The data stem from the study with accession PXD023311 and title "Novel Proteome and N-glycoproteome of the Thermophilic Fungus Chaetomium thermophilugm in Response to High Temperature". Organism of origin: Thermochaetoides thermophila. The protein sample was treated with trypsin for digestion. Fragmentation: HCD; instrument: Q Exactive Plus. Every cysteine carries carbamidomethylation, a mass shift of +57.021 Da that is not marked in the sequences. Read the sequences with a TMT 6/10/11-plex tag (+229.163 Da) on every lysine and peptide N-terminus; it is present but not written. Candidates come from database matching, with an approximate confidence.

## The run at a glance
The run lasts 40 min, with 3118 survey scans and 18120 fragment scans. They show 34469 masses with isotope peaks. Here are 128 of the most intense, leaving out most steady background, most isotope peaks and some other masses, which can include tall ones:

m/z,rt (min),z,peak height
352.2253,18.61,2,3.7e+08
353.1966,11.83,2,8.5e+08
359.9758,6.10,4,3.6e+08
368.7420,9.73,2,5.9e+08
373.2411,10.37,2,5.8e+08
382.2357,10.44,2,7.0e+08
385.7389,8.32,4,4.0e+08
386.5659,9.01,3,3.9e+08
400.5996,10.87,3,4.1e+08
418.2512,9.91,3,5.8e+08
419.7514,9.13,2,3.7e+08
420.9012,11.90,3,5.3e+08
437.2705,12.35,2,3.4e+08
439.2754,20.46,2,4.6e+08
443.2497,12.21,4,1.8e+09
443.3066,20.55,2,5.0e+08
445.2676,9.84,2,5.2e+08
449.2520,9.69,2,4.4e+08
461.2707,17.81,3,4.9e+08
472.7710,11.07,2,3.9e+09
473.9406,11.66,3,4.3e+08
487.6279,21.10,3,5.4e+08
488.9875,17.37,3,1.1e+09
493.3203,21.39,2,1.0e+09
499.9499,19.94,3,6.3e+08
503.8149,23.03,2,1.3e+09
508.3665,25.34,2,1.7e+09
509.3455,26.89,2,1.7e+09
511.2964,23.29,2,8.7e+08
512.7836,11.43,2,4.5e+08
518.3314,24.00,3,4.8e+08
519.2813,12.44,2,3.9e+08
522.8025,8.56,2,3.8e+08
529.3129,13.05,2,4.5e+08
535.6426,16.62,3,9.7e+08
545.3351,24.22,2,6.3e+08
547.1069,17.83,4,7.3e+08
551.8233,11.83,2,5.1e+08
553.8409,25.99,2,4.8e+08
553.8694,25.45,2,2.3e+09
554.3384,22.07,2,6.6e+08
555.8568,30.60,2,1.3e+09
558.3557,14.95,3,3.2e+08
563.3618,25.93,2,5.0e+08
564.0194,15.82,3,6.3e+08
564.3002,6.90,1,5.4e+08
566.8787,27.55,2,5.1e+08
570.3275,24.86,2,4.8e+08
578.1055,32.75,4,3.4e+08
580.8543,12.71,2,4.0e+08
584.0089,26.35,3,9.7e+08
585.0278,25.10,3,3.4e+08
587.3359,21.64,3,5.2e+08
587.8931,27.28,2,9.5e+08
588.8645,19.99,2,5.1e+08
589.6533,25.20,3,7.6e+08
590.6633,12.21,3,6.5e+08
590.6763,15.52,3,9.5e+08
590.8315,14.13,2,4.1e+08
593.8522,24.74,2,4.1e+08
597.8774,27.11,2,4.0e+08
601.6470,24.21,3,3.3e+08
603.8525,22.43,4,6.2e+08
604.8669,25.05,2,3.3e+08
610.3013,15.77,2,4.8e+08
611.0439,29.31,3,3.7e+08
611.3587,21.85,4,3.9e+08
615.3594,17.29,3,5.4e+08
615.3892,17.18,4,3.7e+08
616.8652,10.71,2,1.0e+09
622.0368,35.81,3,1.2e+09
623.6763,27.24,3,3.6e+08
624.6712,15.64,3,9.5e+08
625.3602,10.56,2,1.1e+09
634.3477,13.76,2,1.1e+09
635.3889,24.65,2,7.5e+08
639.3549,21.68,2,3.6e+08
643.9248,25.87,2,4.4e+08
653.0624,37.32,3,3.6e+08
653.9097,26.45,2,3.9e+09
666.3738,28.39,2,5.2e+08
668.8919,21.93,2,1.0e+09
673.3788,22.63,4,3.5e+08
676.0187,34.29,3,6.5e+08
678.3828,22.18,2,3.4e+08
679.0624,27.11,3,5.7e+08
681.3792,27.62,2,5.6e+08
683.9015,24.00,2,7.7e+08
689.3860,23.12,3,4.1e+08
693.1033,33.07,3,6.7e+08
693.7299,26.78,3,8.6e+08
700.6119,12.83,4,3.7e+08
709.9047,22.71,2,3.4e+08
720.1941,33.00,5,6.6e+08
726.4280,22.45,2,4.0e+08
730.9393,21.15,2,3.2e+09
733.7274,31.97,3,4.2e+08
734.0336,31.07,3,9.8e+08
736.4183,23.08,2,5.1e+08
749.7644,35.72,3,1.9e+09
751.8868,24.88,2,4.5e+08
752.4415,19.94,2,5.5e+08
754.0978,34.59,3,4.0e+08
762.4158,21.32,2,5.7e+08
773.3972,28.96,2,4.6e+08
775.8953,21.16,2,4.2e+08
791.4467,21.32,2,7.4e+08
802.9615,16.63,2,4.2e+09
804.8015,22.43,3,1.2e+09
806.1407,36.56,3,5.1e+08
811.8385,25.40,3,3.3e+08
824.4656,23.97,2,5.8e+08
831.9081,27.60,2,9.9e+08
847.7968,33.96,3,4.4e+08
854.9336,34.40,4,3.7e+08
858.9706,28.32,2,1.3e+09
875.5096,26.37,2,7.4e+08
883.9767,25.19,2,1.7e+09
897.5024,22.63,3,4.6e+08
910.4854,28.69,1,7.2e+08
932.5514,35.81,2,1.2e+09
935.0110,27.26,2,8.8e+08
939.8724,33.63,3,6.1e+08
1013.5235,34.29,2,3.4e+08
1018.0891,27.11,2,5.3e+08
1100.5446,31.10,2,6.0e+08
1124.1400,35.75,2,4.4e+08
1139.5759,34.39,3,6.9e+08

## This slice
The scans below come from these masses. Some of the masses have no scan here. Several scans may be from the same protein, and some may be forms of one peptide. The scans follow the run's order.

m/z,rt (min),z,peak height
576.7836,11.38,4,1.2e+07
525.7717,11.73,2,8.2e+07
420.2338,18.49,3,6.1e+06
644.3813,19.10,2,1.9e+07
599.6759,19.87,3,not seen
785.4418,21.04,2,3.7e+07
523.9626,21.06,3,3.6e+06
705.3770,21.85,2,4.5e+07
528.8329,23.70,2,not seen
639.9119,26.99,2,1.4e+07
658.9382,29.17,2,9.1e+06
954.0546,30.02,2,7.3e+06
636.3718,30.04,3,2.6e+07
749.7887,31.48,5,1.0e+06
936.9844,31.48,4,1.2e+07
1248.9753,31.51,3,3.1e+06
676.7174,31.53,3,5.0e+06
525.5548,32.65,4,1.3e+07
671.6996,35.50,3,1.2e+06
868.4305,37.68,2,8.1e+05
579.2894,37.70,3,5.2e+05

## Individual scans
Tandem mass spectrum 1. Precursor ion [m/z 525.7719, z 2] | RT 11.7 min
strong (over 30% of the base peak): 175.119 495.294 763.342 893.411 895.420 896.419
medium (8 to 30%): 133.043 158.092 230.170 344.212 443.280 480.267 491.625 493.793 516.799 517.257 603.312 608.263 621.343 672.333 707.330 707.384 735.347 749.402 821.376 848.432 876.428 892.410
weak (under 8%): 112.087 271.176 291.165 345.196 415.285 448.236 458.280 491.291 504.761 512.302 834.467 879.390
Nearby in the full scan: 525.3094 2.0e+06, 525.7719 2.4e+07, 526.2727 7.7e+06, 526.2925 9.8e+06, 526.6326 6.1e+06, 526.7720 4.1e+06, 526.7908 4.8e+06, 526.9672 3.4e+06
Peak identities: nothing assigned
Peptide: unassigned

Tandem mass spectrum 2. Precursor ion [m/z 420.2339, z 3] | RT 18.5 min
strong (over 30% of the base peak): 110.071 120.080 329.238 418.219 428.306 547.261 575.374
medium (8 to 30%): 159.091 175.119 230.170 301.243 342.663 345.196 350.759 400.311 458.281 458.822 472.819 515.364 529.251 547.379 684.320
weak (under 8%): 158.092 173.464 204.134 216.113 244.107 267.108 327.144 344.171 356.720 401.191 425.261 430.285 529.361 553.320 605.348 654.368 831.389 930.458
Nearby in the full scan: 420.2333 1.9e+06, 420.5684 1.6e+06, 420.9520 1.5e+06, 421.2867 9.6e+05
Peak identities: 175.119 y1, 418.219 y3, 547.261 y4, 684.320 y5, 342.663 y5++, 831.389 y6, 930.458 y7, 329.238 b1, 428.306 b2, 575.374 b3, 356.720 b4++, 158.092 y1-NH3, 344.171 y2-NH3, 401.191 y3-NH3, 529.251 y4-H2O, 301.243 a1, 400.311 a2, 547.379 a3, 216.113 int(GW-CO), 244.107 int(GW), 267.108 int(HE), 110.071 H immonium, 120.080 F immonium, 159.091 W immonium, 230.170 tag ion
Peptide: VVFHEGWR - 0.99
Likely interfering peptide: DLFTQHLR, charge 3, m/z 420.24; its peaks: 425.261 y3, 458.281 b2, 553.320 y4, 605.348 b3, 654.368 y5

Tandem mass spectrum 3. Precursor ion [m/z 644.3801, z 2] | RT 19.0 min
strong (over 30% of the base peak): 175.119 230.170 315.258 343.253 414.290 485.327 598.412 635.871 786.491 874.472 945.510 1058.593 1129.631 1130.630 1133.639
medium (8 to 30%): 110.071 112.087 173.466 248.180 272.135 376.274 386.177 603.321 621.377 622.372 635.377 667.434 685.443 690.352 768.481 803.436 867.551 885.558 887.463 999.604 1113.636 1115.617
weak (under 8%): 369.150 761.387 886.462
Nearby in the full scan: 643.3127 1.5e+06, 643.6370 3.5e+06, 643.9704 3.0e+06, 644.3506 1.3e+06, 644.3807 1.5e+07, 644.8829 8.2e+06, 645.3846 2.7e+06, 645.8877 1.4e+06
Peak identities: 175.119 y1, 603.321 y5, 690.352 y6, 803.436 y7, 874.472 y8, 945.510 y9, 343.253 b1, 414.290 b2, 485.327 b3, 598.412 b4, 685.443 b5, 786.491 b6, 885.558 b7, 999.604 b8, 1113.636 b9, 272.135 y2-NH3, 386.177 y3-NH3, 667.434 b5-H2O, 768.481 b6-H2O, 867.551 b7-H2O, 315.258 a1, 635.377 precursor-H2O++, 635.871 precursor-NH3++, 112.087 R-NH3 immonium, 230.170 tag ion
Peptide: LAALSTVNNR - 0.99

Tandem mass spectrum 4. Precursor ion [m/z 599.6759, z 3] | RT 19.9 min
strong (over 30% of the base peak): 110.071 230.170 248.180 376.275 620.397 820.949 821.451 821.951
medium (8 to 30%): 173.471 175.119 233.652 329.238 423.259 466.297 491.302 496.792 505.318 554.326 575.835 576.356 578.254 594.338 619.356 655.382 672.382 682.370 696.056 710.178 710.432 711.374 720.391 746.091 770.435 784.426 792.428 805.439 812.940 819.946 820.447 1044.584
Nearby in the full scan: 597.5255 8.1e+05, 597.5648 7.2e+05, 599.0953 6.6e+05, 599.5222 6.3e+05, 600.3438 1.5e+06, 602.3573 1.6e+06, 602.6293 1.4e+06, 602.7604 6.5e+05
Peak identities: 376.275 y1, 491.302 y2, 619.356 y3, 805.439 y4, 423.259 b3++, 496.792 b4++, 711.374 b7++, 230.170 tag ion
Peptide: EKEFWQDK - 0.99

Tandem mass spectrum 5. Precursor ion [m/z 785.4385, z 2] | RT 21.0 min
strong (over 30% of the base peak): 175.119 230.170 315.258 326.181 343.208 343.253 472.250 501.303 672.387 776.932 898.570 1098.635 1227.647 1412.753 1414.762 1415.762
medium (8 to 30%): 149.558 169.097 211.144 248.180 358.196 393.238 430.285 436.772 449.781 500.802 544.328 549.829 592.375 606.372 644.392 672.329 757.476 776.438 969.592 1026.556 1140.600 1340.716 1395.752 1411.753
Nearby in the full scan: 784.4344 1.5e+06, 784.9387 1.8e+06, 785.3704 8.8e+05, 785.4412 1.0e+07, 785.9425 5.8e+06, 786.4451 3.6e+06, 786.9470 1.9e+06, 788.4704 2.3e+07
Peak identities: 175.119 y1, 343.208 y3, 472.250 y4, 672.329 y6, 1026.556 y9, 1140.600 y10, 343.253 b1, 430.285 b2, 544.328 b3, 672.387 b4, 969.592 b7, 1098.635 b8, 326.181 y3-NH3, 315.258 a1, 644.392 a4, 776.438 precursor-H2O++, 776.932 precursor-NH3++, 169.097 int(PA), 230.170 tag ion
Peptide: LSNQLLAEEPAR - 0.99

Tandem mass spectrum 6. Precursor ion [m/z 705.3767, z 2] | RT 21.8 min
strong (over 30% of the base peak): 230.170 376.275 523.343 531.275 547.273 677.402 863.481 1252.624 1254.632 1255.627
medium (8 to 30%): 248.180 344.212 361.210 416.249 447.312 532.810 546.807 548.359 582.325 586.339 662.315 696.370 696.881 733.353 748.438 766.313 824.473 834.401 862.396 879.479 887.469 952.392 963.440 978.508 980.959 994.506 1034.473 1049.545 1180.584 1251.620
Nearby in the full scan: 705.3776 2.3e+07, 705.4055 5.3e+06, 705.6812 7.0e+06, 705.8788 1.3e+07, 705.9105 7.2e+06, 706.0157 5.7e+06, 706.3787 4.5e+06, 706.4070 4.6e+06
Peak identities: 376.275 y1, 447.312 y2, 677.402 y4, 863.481 y5, 978.508 y6, 1049.545 y7, 361.210 b1, 547.273 b3, 733.353 b4, 834.401 b5, 963.440 b6, 1034.473 b7, 696.370 precursor-H2O++, 230.170 tag ion
Peptide: MADWTEAK - 0.95
Likely interfering peptide: WDMAETAK, charge 2, m/z 705.38; its peaks: 531.275 b2, 548.359 y3, 662.315 b3, 748.438 y5, 862.396 b5, 879.479 y6, 994.506 y7

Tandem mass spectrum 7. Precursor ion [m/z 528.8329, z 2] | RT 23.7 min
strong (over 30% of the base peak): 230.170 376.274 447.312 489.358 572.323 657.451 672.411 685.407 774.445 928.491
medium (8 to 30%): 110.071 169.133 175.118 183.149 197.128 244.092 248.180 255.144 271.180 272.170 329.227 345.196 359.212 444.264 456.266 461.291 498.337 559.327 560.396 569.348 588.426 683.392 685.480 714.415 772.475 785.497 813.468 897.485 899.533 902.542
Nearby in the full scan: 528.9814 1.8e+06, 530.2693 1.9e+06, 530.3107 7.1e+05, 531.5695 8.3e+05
Peak identities: 175.118 y1, 272.170 y2, 498.337 y4, 714.415 y6, 559.327 b3, 672.411 b4, 785.497 b5, 255.144 y2-NH3, 230.170 tag ion
Peptide: LSEIIPR - 0.90
Likely interfering peptide: DVQIQDPLAK, charge 3, m/z 528.98; its peaks: 376.274 y1, 444.264 b2, 447.312 y2, 560.396 y3, 572.323 b3, 657.451 y4, 685.407 b4, 772.475 y5, 813.468 b5, 928.491 b6

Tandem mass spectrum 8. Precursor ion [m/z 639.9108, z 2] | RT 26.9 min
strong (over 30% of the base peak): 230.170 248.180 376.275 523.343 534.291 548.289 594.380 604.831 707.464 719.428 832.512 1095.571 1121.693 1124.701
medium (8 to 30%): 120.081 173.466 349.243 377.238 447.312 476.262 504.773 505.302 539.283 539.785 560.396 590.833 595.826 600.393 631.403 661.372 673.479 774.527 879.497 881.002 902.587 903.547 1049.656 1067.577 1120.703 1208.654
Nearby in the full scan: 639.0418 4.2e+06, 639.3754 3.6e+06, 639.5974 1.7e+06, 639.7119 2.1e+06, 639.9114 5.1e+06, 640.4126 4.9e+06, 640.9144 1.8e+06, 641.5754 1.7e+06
Peak identities: 376.275 y1, 447.312 y2, 560.396 y3, 673.479 y4, 774.527 y5, 902.587 y6, 377.238 b1, 719.428 b4, 832.512 b5, 903.547 b6, 349.243 a1, 631.403 precursor-NH3++, 120.081 F immonium, 230.170 tag ion
Peptide: FQTLLAK - 0.75; else FQTILAK - 0.20

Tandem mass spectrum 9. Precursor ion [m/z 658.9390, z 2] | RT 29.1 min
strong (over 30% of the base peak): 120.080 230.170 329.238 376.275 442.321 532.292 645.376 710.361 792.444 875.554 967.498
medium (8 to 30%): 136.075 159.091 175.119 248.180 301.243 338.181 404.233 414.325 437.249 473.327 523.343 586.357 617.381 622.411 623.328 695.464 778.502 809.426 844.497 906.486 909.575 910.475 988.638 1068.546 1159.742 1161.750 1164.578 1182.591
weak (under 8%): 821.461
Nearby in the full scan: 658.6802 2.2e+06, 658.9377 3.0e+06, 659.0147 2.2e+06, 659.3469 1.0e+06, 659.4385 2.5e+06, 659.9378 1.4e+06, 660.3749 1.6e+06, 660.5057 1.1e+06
Peak identities: 376.275 y1, 523.343 y2, 622.411 y3, 778.502 y5, 875.554 y6, 988.638 y7, 329.238 b1, 442.321 b2, 695.464 b5, 301.243 a1, 414.325 a2, 120.080 F immonium, 230.170 tag ion
Peptide: VLPGVVFK - 0.99
Likely interfering peptide: SSQLFNTGTVSWVYR, charge 3, m/z 658.68; its peaks: 175.119 y1, 338.181 y2, 404.233 b2, 437.249 y3, 532.292 b3, 623.328 y4, 645.376 b4, 710.361 y5, 792.444 b5, 809.426 y6, 906.486 b6, 910.475 y7, 967.498 y8, 1068.546 y9, 1182.591 y10

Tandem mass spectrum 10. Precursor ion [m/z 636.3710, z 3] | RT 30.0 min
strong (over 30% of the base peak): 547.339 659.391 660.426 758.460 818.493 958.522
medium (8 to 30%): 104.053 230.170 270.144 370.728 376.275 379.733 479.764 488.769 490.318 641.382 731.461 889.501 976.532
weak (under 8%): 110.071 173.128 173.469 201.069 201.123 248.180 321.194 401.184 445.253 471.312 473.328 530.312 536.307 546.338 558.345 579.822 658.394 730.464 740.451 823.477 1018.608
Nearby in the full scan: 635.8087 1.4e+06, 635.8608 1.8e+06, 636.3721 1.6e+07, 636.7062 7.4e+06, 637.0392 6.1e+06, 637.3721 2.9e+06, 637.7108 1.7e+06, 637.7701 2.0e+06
Peak identities: 376.275 y1, 490.318 y2, 547.339 y3, 660.426 y4, 731.461 y5, 818.493 y6, 1018.608 y8, 536.307 y14+++, 471.312 b3, 558.345 b4, 659.391 b5, 758.460 b6, 889.501 b7, 976.532 b8, 530.312 y3-NH3, 641.382 b5-H2O, 740.451 b6-H2O, 958.522 b8-H2O, 730.464 a6, 173.128 int(LS-CO), 201.123 int(LS), 104.053 M immonium, 230.170 tag ion
Peptide: AGLSTVMSISALGNK - 0.99

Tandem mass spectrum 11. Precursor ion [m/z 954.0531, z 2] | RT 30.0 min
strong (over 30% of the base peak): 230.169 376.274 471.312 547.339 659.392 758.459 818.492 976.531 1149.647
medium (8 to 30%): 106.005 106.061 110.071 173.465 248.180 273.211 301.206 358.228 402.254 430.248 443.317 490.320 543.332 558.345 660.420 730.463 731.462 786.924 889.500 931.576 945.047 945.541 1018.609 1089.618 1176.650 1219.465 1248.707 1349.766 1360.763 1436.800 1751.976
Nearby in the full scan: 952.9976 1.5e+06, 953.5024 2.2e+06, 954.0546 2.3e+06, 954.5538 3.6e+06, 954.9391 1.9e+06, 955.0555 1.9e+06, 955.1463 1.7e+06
Same neutral mass as scan 10, at another charge and at about the same time. The peaks in common include scan 10's b8, y1, y2, y3, y4, y5, y6 and y8.
Peak identities: 376.274 y1, 490.320 y2, 547.339 y3, 660.420 y4, 731.462 y5, 818.492 y6, 931.576 y7, 1018.609 y8, 1149.647 y9, 1248.707 y10, 1349.766 y11, 1436.800 y12, 301.206 b1, 358.228 b2, 471.312 b3, 558.345 b4, 659.392 b5, 758.459 b6, 889.500 b7, 976.531 b8, 1089.618 b9, 1176.650 b10, 1360.763 b12, 273.211 a1, 443.317 a3, 730.463 a6, 945.047 precursor-H2O++, 945.541 precursor-NH3++, 230.169 tag ion
Peptide: AGLSTVMSISALGNK - 0.99

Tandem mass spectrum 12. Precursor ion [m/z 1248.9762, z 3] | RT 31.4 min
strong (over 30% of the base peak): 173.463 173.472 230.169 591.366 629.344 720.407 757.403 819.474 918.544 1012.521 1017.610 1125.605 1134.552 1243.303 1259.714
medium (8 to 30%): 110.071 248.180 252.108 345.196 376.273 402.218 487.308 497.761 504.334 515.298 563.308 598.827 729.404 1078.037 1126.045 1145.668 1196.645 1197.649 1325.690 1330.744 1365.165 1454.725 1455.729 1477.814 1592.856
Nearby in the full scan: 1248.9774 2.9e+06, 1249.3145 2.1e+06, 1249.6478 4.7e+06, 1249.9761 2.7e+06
Peak identities: 376.273 y1, 504.334 y2, 591.366 y3, 720.407 y4, 819.474 y5, 918.544 y6, 1017.610 y7, 1145.668 y8, 1259.714 y9, 1330.744 y10, 1477.814 y11, 345.196 b1, 402.218 b2, 515.298 b3, 629.344 b4, 757.403 b5, 1012.521 b8, 1125.605 b9, 1196.645 b10, 1325.690 b11, 1454.725 b12, 1134.552 b19++, 1126.045 b19-NH3++, 487.308 a3, 729.404 a5, 1243.303 precursor-NH3+++, 252.108 int(NH), 110.071 H immonium, 230.169 tag ion, 1197.649 b10 iso1, 1455.729 b12 iso1
Peptide: DGINQPSALAEEATYINHNFANQVVVESQK - 0.99

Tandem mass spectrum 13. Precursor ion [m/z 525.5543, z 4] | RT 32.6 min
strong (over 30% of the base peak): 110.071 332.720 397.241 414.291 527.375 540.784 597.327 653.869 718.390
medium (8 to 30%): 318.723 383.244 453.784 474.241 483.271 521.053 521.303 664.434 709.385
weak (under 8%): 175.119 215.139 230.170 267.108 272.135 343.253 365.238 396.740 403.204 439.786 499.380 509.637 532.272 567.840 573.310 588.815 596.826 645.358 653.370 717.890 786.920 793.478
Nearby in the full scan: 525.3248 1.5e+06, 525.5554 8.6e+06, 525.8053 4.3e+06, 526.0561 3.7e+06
Peak identities: nothing assigned
Peptide: no peptide assigned

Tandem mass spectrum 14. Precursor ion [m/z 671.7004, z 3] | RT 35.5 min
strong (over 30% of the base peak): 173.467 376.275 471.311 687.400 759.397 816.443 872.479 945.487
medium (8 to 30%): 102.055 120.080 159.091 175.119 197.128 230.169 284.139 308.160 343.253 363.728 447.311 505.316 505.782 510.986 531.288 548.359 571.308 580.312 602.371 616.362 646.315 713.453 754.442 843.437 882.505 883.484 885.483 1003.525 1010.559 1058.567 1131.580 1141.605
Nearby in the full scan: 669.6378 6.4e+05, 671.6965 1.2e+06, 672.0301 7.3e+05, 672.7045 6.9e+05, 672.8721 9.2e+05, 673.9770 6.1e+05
Peak identities: 175.119 y1, 531.288 y4, 646.315 y5, 759.397 y6, 872.479 y7, 1003.525 y8, 1131.580 y9, 343.253 b1, 471.311 b2, 754.442 b4, 882.505 b5, 1010.559 b6, 1141.605 b7, 159.091 W immonium, 230.169 tag ion
Peptide: LQPWQQMLLDLQDR - 0.90

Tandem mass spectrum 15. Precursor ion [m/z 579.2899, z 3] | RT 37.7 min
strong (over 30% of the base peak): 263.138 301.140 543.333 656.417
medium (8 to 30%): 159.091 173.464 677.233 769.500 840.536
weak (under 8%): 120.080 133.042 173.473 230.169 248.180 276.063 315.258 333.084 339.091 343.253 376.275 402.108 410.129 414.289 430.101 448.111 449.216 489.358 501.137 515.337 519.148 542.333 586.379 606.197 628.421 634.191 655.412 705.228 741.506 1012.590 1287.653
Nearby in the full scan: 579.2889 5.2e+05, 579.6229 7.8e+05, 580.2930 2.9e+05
Peak identities: 263.138 y2, 449.216 y3, 343.253 b1, 414.289 b2, 543.333 b3, 656.417 b4, 769.500 b5, 840.536 b6, 1012.590 b8, 1287.653 b10, 315.258 a1, 515.337 a3, 628.421 a4, 741.506 a5, 276.063 int(CD), 333.084 int(N(+0.98)GC), 448.111 int(N(+0.98)GCD), 120.080 F immonium, 133.042 C(cam) immonium, 159.091 W immonium, 230.169 tag ion
Peptide: LAELIAN(+0.98)GCDWPF - 0.95

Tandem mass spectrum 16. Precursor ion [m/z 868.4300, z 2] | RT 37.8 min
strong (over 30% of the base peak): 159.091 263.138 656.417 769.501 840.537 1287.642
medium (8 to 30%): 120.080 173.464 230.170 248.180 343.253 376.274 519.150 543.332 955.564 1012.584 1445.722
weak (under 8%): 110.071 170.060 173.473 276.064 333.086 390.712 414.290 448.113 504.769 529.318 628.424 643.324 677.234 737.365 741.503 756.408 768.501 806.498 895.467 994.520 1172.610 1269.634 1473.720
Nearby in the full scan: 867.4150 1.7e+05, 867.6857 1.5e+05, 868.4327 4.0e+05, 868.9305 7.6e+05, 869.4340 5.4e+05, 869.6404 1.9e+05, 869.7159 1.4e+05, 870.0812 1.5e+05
Same neutral mass as scan 15, in a different charge state and at about the same time. Recurring here: scan 15's b2, b3, b4, b5, b6, b8, b10 and y2.
Peak identities: 263.138 y2, 343.253 b1, 414.290 b2, 543.332 b3, 656.417 b4, 769.501 b5, 840.537 b6, 955.564 b7, 1012.584 b8, 1172.610 b9, 1287.642 b10, 1473.720 b11, 1269.634 b10-H2O, 628.424 a4, 741.503 a5, 1445.722 a11, 276.064 int(CD), 333.086 int(N(+0.98)GC), 448.113 int(N(+0.98)GCD), 120.080 F immonium, 159.091 W immonium, 230.170 tag ion
Peptide: LAELIAN(+0.98)GCDWPF - 0.99

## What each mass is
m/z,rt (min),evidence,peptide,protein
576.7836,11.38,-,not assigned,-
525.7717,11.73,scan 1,not assigned,-
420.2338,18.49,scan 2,VVFHEGWR,Hydroxyacyl-thioester dehydratase-like protein (G0S4H8)
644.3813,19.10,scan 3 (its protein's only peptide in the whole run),LAALSTVNNR,RNA-binding protein VTS1 (G0S749) (rests on one peptide)
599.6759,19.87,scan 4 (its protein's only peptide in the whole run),EKEFWQDK,PX domain-containing protein (G0SCP5) (rests on one peptide)
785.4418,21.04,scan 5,LSNQLLAEEPAR,methionine--tRNA ligase (G0S6M0)
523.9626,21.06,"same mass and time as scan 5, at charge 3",LSNQLLAEEPAR,methionine--tRNA ligase (G0S6M0)
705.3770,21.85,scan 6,MADWTEAK,Eukaryotic translation initiation factor 3 subunit D (G0RZN4)
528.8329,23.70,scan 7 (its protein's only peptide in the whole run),LSEIIPR,Uncharacterized protein (G0RYD1) (rests on one peptide)
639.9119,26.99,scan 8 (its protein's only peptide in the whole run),FQTLLAK (I or L uncertain),Late endosomal/lysosomal adaptor and MAPK and MTOR activator-like protein (G0SEM8) (rests on one peptide)
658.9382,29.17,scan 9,VLPGVVFK,Hydroxyacyl-thioester dehydratase-like protein (G0S4H8)
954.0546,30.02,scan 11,AGLSTVMSISALGNK,methionine--tRNA ligase (G0S6M0)
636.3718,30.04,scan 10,AGLSTVMSISALGNK,methionine--tRNA ligase (G0S6M0)
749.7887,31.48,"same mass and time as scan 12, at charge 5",DGINQPSALAEEATYINHNFANQVVVESQK,Eukaryotic translation initiation factor 3 subunit D (G0RZN4)
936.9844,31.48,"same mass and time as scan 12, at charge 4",DGINQPSALAEEATYINHNFANQVVVESQK,Eukaryotic translation initiation factor 3 subunit D (G0RZN4)
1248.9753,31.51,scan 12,DGINQPSALAEEATYINHNFANQVVVESQK,Eukaryotic translation initiation factor 3 subunit D (G0RZN4)
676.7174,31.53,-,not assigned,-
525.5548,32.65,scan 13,not assigned,-
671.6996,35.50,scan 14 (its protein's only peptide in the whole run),LQPWQQMLLDLQDR,Pentatricopeptide repeat-containing protein (G0SDJ7) (rests on one peptide)
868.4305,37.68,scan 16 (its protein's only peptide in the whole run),LAELIAN(+0.98)GCDWPF,GAF domain-containing protein (G0SDN7) (rests on one peptide)
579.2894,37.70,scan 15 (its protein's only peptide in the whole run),LAELIAN(+0.98)GCDWPF,GAF domain-containing protein (G0SDN7) (rests on one peptide)

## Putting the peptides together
- Scans 2 and 9: 2 peptides of Hydroxyacyl-thioester dehydratase-like protein (CTHT_0022880, G0S4H8, Chaetomium thermophilum). These scans cover residues 179-186 and 202-209 of its 433 residues.
- Scans 5, 10 and 11: 2 peptides of methionine--tRNA ligase (CTHT_0026690, G0S6M0, Chaetomium thermophilum). These scans cover residues 481-495 and 502-513 of its 676 residues.
- Scans 6 and 12: 2 peptides of Eukaryotic translation initiation factor 3 subunit D (CTHT_0003590, G0RZN4, Chaetomium thermophilum). These scans cover residues 52-59 and 326-355 of its 1494 residues.